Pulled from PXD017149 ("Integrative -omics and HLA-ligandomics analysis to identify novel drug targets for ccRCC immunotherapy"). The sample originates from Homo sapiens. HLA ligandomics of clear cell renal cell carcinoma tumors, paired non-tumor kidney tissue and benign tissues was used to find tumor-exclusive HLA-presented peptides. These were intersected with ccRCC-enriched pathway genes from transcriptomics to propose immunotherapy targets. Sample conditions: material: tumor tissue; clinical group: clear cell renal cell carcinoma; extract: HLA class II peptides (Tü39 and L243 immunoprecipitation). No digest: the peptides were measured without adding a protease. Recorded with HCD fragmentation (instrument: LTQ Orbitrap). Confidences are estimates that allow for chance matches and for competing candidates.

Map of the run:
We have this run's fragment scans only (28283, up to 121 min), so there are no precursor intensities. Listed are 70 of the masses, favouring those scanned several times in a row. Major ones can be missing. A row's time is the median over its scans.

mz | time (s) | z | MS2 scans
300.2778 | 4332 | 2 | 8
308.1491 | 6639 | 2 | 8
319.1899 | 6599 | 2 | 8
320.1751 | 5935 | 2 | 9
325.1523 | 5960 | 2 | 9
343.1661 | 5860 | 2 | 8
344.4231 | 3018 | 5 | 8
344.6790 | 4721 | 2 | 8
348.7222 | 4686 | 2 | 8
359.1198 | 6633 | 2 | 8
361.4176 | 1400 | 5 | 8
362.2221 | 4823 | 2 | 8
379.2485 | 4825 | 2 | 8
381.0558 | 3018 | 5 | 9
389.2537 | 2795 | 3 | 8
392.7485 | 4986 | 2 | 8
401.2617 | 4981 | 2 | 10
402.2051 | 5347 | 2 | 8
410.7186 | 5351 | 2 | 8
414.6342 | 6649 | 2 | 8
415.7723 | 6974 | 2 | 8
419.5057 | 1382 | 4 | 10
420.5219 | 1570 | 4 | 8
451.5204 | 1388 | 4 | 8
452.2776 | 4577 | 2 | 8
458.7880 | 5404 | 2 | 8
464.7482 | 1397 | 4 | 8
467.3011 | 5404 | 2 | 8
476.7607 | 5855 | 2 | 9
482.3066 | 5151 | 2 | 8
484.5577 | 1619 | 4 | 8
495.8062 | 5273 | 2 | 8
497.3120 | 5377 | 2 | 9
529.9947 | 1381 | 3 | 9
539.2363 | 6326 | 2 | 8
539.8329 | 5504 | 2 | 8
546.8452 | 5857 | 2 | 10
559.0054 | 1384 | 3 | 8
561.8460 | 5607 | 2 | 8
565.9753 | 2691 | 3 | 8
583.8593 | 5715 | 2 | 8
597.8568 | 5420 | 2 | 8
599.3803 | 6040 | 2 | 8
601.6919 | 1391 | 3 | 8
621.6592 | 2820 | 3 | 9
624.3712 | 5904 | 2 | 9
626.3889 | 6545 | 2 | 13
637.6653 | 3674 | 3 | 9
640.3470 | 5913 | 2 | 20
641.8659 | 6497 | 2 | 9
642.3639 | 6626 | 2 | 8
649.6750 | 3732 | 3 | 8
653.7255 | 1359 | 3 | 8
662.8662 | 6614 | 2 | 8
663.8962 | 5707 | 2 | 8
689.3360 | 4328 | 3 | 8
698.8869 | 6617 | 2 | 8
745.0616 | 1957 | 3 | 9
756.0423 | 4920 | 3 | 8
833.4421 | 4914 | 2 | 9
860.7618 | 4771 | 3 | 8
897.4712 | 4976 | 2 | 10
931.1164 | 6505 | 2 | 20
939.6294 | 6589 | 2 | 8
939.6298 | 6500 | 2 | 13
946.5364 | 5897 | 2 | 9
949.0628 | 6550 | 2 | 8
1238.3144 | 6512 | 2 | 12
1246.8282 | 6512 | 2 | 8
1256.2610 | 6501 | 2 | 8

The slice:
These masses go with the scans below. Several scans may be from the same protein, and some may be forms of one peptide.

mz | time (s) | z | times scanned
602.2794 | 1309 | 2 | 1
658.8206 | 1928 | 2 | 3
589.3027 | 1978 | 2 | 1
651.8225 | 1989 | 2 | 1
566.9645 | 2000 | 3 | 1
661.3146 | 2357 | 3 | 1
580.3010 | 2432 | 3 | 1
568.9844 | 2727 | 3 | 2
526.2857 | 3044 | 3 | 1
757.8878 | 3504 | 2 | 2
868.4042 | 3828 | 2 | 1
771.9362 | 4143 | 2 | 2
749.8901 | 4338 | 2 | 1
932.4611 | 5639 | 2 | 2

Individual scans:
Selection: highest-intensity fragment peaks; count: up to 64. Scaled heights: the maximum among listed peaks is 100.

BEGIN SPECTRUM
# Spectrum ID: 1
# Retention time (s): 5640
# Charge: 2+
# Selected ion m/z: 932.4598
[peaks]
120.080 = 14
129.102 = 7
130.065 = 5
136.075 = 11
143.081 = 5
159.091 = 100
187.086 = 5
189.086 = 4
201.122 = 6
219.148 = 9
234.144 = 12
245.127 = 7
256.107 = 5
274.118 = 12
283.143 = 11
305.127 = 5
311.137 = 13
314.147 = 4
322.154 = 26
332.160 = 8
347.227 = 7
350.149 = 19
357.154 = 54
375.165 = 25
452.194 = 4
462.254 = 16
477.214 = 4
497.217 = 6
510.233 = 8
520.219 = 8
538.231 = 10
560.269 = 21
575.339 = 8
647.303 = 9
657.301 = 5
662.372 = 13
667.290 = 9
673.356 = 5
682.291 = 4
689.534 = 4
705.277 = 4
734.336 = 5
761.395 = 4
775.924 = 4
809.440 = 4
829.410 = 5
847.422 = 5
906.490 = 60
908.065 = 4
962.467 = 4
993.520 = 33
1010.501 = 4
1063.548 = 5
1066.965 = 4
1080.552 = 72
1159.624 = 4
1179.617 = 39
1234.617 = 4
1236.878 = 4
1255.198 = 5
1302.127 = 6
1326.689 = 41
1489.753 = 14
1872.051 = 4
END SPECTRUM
Putative peptide: TSWYFVSSPFSLDLSK - 99%
Protein: Complement C4-A (C4A, P0C0L4) (or a close relative)
Fragment annotation:
120.08: imm F
129.10: y1-H2O
136.08: imm Y
159.09: imm W
189.09: b2
201.12: int SL
234.14: y2
245.13: int PF
256.11: int SW-H2O
274.12: int SW
283.14: int YF-CO
311.14: int YF
314.15: int SPF-H2O
322.15: int WY-CO
332.16: int SPF
347.23: y3
350.15: int WY
357.15: b3-H2O
375.17: b3
462.25: y4
497.22: int WYF
510.23: a4
520.22: b4-H2O
538.23: b4
560.27: int PFSLD
575.34: y5
662.37: y6
667.29: b5-H2O
673.36: int PFSLDL
809.44: y7
829.41: y14-H2O++
906.49: y8
993.52: y9
1080.55: y10
1179.62: y11
1326.69: y12
1489.75: y13

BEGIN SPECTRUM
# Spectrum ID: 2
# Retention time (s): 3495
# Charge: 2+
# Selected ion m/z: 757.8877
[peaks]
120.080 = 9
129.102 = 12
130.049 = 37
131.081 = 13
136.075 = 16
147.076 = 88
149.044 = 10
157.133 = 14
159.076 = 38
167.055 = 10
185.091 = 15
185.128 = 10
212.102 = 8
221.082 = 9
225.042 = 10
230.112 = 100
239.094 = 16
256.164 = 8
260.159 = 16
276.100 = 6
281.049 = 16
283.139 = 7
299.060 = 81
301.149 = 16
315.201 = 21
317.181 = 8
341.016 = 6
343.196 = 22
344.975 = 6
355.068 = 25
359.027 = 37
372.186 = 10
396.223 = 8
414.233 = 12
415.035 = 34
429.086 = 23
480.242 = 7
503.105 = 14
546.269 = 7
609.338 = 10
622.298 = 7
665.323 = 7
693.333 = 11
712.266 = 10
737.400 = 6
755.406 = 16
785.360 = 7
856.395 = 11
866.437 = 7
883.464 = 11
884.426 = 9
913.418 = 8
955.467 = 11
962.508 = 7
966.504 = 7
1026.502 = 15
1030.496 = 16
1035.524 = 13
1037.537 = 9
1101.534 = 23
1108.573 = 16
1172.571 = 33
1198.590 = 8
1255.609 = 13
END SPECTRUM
Putative peptide: SAAIAAM[Oxidation]QKFYGLQ - 99%
Protein: Matrix metalloproteinase-14 (MMP14, P50281)
Fragment annotation:
120.08: imm F
130.05: y1-NH3
131.08: a2
136.08: imm Y
147.08: y1
157.13: int AI-CO
159.08: b2
185.13: int AI
212.10: b3-H2O
230.11: b3
256.16: int AAI
260.16: y2
276.10: int M[Oxidation]Q
315.20: a4
317.18: y3
343.20: b4
396.22: b5-H2O
414.23: b5
480.24: y4
755.41: y6
866.44: y7-NH3
883.46: y7
966.50: y8-CH4SO
1030.50: y8
1035.52: b10
1037.54: y9-CH4SO
1101.53: y9
1108.57: y10-CH4SO
1172.57: y10
1198.59: b11
1255.61: b12

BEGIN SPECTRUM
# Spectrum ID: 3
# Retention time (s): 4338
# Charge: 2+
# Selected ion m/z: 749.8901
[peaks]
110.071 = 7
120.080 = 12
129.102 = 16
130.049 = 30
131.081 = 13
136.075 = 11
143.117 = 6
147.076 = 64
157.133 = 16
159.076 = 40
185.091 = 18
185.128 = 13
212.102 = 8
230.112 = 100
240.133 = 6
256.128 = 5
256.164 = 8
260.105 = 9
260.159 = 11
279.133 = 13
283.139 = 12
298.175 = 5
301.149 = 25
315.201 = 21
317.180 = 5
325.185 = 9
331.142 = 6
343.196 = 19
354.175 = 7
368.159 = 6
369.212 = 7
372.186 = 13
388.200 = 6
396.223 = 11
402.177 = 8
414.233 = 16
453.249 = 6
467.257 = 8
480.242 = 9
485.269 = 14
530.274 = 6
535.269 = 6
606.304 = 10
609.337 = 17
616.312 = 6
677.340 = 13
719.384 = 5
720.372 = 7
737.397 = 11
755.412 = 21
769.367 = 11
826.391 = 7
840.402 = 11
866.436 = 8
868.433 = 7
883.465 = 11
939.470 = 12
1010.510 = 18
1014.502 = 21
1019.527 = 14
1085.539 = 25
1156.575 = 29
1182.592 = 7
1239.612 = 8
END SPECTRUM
Compared with scan 2, the neutral mass is about 16.00 Da lighter. The peaks in common include that scan's b4, b5, y1, y2, y3, y4, y6 and y7. Moved by the same mass: that scan's b10 to 1019.53, b11 to 1182.59, b12 to 1239.61, y8 to 1014.50, y9 to 1085.54.
Putative peptide: SAAIAAMQKFYGLQ - 99%
Protein: Matrix metalloproteinase-14 (MMP14, P50281)
Fragment annotation:
120.08: imm F
130.05: y1-NH3
131.08: a2
136.08: imm Y
147.08: y1
157.13: int AI-CO
159.08: b2
185.13: int AI
212.10: b3-H2O
230.11: b3
256.16: int AAI
260.11: int MQ
260.16: y2
315.20: a4
317.18: y3
325.19: b4-H2O
331.14: int AMQ
343.20: b4
368.16: int FYG
388.20: int MQK
396.22: b5-H2O
402.18: int AAMQ
414.23: b5
467.26: b6-H2O
480.24: y4
485.27: b6
535.27: int MQKF
616.31: b7
755.41: y6
866.44: y7-NH3
883.47: y7
1014.50: y8
1019.53: b10
1085.54: y9
1156.58: y10
1182.59: b11
1239.61: b12

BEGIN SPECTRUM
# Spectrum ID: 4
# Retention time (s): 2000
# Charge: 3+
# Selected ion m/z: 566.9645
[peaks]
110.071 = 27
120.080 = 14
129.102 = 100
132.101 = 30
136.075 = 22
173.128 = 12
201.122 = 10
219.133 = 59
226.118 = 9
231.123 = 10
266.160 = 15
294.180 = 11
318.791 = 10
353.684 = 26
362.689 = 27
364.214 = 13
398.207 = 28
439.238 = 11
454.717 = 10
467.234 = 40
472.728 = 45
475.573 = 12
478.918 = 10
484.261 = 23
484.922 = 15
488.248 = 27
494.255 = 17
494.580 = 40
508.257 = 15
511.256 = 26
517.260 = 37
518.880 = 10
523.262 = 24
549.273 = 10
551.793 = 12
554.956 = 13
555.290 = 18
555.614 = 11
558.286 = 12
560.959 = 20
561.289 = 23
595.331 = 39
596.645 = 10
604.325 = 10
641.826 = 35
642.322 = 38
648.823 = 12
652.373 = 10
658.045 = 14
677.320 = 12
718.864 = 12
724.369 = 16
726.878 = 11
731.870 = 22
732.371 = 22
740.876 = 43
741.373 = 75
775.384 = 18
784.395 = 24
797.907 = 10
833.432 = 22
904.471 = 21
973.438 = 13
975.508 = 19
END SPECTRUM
Putative peptide: [Gln->pyro-Glu]-QRGAAKEAAGKSSGPTSL - 99%
Protein: Heterogeneous nuclear ribonucleoprotein U (HNRNPU, Q00839)
Fragment annotation:
132.10: y1
201.12: y2-H2O
219.13: y2
353.68: b7-H2O++
362.69: b7++
398.21: b8++
439.24: a5
467.23: b5
560.96: p-H2O+++
561.29: y6
595.33: b6
641.83: b14++
642.32: b14++ iso1
724.37: b7
731.87: b16-H2O++
732.37: b16-H2O++ iso1
740.88: b16++
741.37: b16++ iso1
775.38: b17-H2O++
784.40: b17++
833.43: y9
904.47: y10
975.51: y11

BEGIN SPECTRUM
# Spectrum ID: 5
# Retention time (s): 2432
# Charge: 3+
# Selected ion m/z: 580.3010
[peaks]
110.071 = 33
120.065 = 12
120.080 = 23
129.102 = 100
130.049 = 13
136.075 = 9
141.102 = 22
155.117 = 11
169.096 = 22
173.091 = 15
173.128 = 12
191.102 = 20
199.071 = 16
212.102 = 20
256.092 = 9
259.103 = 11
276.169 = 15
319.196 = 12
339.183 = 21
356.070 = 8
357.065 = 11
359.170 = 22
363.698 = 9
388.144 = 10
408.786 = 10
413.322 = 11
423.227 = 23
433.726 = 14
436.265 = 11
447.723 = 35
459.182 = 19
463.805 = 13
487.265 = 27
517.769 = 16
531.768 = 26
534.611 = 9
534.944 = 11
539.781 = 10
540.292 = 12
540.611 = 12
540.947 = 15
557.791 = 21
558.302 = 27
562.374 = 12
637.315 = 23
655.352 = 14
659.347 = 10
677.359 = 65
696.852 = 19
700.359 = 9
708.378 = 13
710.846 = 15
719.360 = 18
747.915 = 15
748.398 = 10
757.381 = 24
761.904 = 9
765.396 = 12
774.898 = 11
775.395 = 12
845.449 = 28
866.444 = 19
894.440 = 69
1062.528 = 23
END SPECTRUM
Putative peptide: [Acetyl]-SSGNAKIGHPAPNFKAT - 99%
Protein: Peroxiredoxin-1 (PRDX1, Q06830)
Fragment annotation:
110.07: imm H
120.07: y1
120.08: imm F
130.05: b1
141.10: int PA-CO
169.10: int PA
173.09: y2-H2O
191.10: y2
199.07: b2-H2O
212.10: int PN
256.09: b3-H2O
259.10: int SGN
276.17: int FK
319.20: y3
339.18: y6++
359.17: int PNF
388.14: b4
423.23: y8++
436.27: int KIGH
447.72: b9++
459.18: b5
487.27: int PNFK
531.77: b11++
558.30: int PNFKA
637.32: b13++
655.35: int PAPNFK
659.35: y6-H2O
677.36: y6
700.36: b7
710.85: b14++
748.40: y7
757.38: b8
761.90: y15++
774.90: b15++
775.40: b15++ iso1
845.45: y8
866.44: a9
894.44: b9
1062.53: b11

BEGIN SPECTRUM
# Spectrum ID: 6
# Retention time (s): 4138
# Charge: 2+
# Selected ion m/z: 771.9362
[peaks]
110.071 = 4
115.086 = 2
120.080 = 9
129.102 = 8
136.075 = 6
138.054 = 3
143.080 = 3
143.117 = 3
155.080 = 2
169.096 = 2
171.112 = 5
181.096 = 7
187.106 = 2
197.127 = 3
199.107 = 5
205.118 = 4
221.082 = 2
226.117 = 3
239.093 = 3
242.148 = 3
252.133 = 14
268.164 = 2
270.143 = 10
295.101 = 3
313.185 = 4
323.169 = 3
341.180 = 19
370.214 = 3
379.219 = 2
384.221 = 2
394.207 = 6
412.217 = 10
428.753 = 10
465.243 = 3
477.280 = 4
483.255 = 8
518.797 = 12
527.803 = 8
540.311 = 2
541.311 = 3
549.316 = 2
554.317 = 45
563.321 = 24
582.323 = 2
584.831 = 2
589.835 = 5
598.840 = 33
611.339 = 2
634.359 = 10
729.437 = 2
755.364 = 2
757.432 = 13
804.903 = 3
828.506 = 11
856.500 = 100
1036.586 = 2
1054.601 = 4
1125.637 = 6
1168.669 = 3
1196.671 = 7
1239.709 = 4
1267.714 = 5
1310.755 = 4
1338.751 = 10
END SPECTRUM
Putative peptide: RPVAFSVVPTAAAAVS - 99%
Protein: Complement C4-A (C4A, P0C0L4)
Fragment annotation:
115.09: int AA-CO
120.08: imm F
143.08: int AA
143.12: int VA-CO
171.11: int VA
181.10: int PT-H2O
187.11: y2-H2O
197.13: int PV
199.11: int PT
205.12: y2
242.15: int AAV
252.13: int PTA-H2O
268.16: int PVA
270.14: int PTA
313.19: int AAAV
341.18: int PTAA
412.22: int PTAAA
428.75: b8++
477.28: b9++
483.26: int PTAAAA
518.80: b10-H2O++
527.80: b10++
563.32: b11++
589.84: b12-H2O++
598.84: b12++
634.36: b13++
729.44: a7
757.43: b7
828.51: a8
856.50: b8
1036.59: b10-H2O
1054.60: b10
1125.64: b11
1196.67: b12
1239.71: a13
1267.71: b13
1310.76: a14
1338.75: b14

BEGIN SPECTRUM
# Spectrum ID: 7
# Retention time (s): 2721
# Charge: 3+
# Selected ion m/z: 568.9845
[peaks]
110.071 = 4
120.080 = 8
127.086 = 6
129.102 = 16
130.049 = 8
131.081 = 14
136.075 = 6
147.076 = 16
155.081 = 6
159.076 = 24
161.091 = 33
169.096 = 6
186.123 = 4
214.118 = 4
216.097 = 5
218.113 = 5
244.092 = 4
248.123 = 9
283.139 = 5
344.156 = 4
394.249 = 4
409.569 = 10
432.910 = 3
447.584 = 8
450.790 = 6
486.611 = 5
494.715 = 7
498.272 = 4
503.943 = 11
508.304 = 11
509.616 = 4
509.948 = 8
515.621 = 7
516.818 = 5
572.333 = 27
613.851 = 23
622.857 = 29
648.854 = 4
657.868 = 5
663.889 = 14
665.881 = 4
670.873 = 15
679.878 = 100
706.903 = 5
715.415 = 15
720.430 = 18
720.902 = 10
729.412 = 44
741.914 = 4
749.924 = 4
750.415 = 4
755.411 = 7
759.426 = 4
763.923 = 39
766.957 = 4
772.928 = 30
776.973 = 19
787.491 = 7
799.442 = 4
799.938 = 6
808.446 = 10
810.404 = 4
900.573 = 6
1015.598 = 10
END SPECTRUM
Putative peptide: KKRNFILDQTNVSAA - 99%
Protein: Heterogeneous nuclear ribonucleoprotein U (HNRNPU, Q00839)
Fragment annotation:
120.08: imm F
129.10: b2++
131.08: int SA-CO
159.08: int SA
161.09: y2
186.12: int NV-CO
214.12: int NV
216.10: int TN
244.09: int DQ
248.12: y3
344.16: int QTN
394.25: b6++
450.79: b7++
508.30: b8++
572.33: b9++
613.85: b10-H2O++
622.86: b10++
670.87: b11-H2O++
679.88: b11++
720.90: b12-NH3++
729.41: b12++
763.92: b13-H2O++
772.93: b13++
787.49: b6
799.44: b14-H2O++
799.94: b14-NH3++
808.45: b14++
900.57: b7
1015.60: b8

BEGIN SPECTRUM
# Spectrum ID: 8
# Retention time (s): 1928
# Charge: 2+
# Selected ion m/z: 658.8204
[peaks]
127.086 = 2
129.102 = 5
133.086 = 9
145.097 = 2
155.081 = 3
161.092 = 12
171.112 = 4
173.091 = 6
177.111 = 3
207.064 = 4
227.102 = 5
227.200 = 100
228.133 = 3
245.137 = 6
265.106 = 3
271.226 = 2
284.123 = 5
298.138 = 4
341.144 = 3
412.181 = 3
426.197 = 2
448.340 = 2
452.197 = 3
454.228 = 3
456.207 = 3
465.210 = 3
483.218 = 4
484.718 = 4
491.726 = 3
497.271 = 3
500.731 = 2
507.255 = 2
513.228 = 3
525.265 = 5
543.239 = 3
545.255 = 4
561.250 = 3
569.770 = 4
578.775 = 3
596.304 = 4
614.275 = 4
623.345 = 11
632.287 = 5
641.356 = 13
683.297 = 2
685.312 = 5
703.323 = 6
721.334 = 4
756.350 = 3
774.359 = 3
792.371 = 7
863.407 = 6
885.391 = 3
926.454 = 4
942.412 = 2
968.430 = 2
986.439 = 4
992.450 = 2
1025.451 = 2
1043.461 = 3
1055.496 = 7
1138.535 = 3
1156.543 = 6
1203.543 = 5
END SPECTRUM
Putative peptide: LGGPEAAKSDETAA - 99%
Protein: Heat shock protein beta-1 (HSPB1, P04792)
Fragment annotation:
161.09: y2
171.11: b2
228.13: b3
284.12: int GPE
298.14: int PEA
341.14: int GGPE
454.23: b5
497.27: a6
507.26: b6-H2O
525.27: b6
545.26: y11++
569.77: b12-H2O++
578.78: b12++
596.30: b7
703.32: y7-H2O
721.33: y7
774.36: y8-H2O
792.37: y8
863.41: y9
926.45: b10
992.45: y10
1055.50: b11
1138.54: b12-H2O
1156.54: b12
1203.54: y13

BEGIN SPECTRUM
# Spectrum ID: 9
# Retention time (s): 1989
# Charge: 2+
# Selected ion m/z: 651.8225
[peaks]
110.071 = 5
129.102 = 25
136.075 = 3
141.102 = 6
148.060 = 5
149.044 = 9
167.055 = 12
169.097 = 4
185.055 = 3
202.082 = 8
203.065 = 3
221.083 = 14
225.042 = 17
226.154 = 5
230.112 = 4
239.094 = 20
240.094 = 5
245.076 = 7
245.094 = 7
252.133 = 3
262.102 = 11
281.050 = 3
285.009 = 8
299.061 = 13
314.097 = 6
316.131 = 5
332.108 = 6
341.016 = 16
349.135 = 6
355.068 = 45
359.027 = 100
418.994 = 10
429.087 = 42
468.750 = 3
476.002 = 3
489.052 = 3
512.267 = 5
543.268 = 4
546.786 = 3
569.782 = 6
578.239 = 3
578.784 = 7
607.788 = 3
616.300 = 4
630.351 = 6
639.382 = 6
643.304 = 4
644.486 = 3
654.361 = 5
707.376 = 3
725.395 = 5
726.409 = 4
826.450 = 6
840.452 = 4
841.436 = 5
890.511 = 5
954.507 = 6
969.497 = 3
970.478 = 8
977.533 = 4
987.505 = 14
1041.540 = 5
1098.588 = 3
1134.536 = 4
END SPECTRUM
Putative peptide: APM[Oxidation]PKLATQSNE - 99%
Protein: Heat shock protein beta-1 (HSPB1, P04792)
Fragment annotation:
141.10: a2
148.06: y1
169.10: b2
245.08: y2-NH3
252.13: b3-CH4SO
262.10: y2
316.13: b3
332.11: y3-NH3
349.14: y3
468.75: b9-H2O++
512.27: b10-H2O++
569.78: b11-NH3++
578.24: y5
607.79: y11-NH3++
616.30: y11++
639.38: int PKLATQ
643.30: p-NH3++
654.36: b6
725.40: b7
826.45: b8
890.51: b9-CH4SO
954.51: b9
969.50: y9-H2O
970.48: y9-NH3
977.53: b10-CH4SO
987.51: y9
1041.54: b10
1134.54: y10

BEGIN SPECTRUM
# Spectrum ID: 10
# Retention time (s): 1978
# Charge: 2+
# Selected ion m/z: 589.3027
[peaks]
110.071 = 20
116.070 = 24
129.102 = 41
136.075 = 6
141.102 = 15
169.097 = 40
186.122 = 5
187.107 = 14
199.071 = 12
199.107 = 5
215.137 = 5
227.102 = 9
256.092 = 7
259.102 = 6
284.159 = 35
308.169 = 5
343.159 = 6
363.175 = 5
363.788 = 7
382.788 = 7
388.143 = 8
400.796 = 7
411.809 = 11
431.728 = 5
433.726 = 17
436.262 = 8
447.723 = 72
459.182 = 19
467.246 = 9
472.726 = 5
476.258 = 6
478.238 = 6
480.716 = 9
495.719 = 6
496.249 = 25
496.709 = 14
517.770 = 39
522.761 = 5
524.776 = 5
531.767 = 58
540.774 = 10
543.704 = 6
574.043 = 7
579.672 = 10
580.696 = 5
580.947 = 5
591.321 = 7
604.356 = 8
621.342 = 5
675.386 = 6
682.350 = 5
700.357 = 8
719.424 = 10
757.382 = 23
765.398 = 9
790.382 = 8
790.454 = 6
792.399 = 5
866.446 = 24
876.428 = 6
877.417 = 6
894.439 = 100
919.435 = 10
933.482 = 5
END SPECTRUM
Relative to scan 5, this peptide measures about 561.29 Da lighter. The peaks in common include that scan's b4, b5, b7, b8, b9, b9++ and b11++. Moved by the same mass: that scan's y6 to 116.07 (y1 here), y7 to 187.11 (y2 here), y8 to 284.16 (y3 here).
Putative peptide: [Acetyl]-SSGNAKIGHPAP - 99%
Protein: Peroxiredoxin-1 (PRDX1, Q06830)
Fragment annotation:
110.07: imm H
116.07: y1
169.10: y2-H2O
187.11: y2
199.07: b2-H2O
256.09: b3-H2O
259.10: int SGN
284.16: y3
308.17: int IGH
363.18: int GHPA
388.14: b4
436.26: int KIGH
447.72: b9++
459.18: b5
478.24: y5
496.25: b10++
522.76: b11-H2O++
524.78: y11++
531.77: b11++
591.32: y6
682.35: b7-H2O
700.36: b7
757.38: b8
790.45: y8
866.45: a9
876.43: b9-H2O
877.42: b9-NH3
894.44: b9

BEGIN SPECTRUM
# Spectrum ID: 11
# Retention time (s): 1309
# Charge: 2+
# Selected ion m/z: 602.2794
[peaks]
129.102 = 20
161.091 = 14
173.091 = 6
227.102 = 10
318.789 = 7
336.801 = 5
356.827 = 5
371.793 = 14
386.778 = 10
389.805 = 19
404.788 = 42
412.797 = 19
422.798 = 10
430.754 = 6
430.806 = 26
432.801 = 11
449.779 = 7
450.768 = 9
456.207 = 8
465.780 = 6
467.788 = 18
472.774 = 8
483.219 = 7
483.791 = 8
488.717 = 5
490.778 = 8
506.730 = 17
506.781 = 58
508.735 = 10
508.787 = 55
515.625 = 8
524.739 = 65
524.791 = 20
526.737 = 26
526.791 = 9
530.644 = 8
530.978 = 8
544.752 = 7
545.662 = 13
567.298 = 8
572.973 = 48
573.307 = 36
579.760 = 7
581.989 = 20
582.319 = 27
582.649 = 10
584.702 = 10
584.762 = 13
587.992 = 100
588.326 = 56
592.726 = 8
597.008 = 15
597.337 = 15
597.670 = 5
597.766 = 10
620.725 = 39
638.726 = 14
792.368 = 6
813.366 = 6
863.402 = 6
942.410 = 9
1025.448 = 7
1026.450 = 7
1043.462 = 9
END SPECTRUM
Against scan 8, this peptide measures about 113.08 Da lighter. Recurring here: that scan's y2, y8 and y9. Shifted by that mass: that scan's b7 to 483.22 (b6 here), b10 to 813.37 (b9 here), b11 to 942.41 (b10 here), b12 to 1043.46 (b11 here).
Putative peptide: GGPEAAKSDETAA - 90%
Protein: Heat shock protein beta-1 (HSPB1, P04792)
Fragment annotation:
161.09: y2
483.22: b6
792.37: y8
813.37: b9
863.40: y9
942.41: b10
1025.45: b11-H2O
1026.45: b11-NH3
1043.46: b11

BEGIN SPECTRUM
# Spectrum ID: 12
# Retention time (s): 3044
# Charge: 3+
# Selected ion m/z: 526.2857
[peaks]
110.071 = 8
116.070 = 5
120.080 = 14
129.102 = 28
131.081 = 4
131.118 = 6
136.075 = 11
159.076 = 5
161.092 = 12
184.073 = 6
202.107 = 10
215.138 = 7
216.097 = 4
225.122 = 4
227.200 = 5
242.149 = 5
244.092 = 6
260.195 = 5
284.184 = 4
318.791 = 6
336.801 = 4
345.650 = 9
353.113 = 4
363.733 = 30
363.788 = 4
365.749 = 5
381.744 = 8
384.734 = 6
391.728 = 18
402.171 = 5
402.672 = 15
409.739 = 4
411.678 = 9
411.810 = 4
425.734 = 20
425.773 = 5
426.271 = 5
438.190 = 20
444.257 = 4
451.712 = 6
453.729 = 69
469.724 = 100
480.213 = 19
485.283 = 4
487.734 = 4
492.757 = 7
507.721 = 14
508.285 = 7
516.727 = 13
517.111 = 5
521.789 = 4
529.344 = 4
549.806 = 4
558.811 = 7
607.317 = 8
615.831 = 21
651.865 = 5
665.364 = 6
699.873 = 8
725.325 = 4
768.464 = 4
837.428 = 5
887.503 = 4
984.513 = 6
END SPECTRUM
Compared with scan 7, the neutral mass is about 128.10 Da lighter. The peaks in common include scan 7's y2. Moved by the same mass, divided by the ion's charge: that scan's b8 to 887.50 (b7 here), b8++ to 444.26 (b7++ here), b9++ to 508.29 (b8++ here), b10++ to 558.81 (b9++ here), b11++ to 615.83 (b10++ here).
Putative peptide: KRNFILDQTNVSAA - 90%
Protein: Heterogeneous nuclear ribonucleoprotein U (HNRNPU, Q00839)
Fragment annotation:
120.08: imm F
161.09: y2
444.26: b7++
508.29: b8++
549.81: b9-H2O++
558.81: b9++
607.32: b10-NH3++
615.83: b10++
665.36: b11++
699.87: b12-H2O++
887.50: b7

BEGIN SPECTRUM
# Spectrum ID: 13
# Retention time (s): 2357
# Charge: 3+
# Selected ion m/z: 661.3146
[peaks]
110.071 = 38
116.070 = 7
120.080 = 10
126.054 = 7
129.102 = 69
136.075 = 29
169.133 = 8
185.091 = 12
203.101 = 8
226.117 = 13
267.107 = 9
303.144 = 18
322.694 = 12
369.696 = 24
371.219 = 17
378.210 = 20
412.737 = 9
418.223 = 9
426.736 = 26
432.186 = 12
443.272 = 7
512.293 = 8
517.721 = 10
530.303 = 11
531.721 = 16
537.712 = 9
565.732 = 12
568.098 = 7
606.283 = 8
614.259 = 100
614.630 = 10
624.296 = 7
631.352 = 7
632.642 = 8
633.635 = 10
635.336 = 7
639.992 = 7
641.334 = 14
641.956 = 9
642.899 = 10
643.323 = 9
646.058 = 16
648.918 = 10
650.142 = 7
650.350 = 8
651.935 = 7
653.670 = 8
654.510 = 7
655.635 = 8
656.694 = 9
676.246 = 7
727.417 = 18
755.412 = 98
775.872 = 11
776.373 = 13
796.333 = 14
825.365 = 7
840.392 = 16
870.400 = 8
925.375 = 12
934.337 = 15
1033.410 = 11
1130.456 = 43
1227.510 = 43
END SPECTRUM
Putative peptide: SRAKSPQPPVEEEDEHF - 99%
Protein: Heterogeneous nuclear ribonucleoprotein U (HNRNPU, Q00839)
Fragment annotation:
110.07: imm H
120.08: imm F
185.09: int SP
226.12: int PQ
267.11: int EH
303.14: y2
369.70: b7-NH3++
378.21: b7++
418.22: b8-NH3++
426.74: b8++
432.19: y3
443.27: b4
512.29: b5-H2O
530.30: b5
565.73: y9++
614.26: y10++
655.64: p-NH3+++
727.42: a7
755.41: b7
775.87: b14++
776.37: b14++ iso1
825.37: y14-H2O++
840.39: b15++
934.34: y7
1033.41: y8
1130.46: y9
1227.51: y10

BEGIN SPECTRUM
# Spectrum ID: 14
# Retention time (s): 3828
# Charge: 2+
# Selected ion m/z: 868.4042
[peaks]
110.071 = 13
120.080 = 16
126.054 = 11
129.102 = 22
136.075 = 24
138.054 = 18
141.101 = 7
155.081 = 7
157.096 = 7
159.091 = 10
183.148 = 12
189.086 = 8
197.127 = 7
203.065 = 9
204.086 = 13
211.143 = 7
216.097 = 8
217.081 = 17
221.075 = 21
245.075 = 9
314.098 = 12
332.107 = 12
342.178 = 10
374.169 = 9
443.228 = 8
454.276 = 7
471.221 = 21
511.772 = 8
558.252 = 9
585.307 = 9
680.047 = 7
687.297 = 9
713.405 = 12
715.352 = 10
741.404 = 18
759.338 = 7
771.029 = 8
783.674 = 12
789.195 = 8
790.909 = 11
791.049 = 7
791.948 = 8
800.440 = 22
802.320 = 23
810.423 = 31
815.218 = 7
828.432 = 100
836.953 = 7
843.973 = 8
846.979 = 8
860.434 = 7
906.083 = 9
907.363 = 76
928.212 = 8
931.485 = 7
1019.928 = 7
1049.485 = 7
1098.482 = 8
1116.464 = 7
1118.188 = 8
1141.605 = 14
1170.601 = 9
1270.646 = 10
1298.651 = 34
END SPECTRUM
Putative peptide: no confident match
A peptide near this m/z would explain some peaks: LPSRTWSPPFESEDS (2+, m/z 867.90): b2 211.14, y2 221.08, b4 454.28, b6 741.40, b7 828.43, y8 907.36, b11 1298.65

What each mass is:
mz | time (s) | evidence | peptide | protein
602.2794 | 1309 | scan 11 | GGPEAAKSDETAA | HSPB1
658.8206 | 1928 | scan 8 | LGGPEAAKSDETAA | HSPB1
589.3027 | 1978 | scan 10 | [Acetyl]-SSGNAKIGHPAP | PRDX1
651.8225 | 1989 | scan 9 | APM[Oxidation]PKLATQSNE | HSPB1
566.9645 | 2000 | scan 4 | [Gln->pyro-Glu]-QRGAAKEAAGKSSGPTSL | HNRNPU
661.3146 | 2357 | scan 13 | SRAKSPQPPVEEEDEHF | HNRNPU
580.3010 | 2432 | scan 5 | [Acetyl]-SSGNAKIGHPAPNFKAT | PRDX1
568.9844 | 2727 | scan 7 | KKRNFILDQTNVSAA | HNRNPU
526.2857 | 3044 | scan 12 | KRNFILDQTNVSAA | HNRNPU
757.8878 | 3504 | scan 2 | SAAIAAM[Oxidation]QKFYGLQ | MMP14
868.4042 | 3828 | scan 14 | no label | -
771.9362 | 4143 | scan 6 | RPVAFSVVPTAAAAVS | C4A
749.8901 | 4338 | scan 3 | SAAIAAMQKFYGLQ | MMP14
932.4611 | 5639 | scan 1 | TSWYFVSSPFSLDLSK | C4A (or a close relative)

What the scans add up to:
- Scans 1 and 6: 2 peptides of Complement C4-A (C4A, P0C0L4). These scans cover residues 358-373 and 895-910 of its 1744 residues. 1 of the peptides could also come from a close relative.
- Scans 4, 7, 12 and 13: 4 peptides of Heterogeneous nuclear ribonucleoprotein U (HNRNPU, Q00839). These scans cover residues 176-193, 267-283 and 573-587 of its 825 residues.
- Scans 5 and 10: 2 peptides of Peroxiredoxin-1 (PRDX1, Q06830). These scans cover residues 2-18 of its 199 residues.
- Scans 8, 9 and 11: 3 peptides of Heat shock protein beta-1 (HSPB1, P04792). These scans cover residues 167-178 and 191-204 of its 205 residues.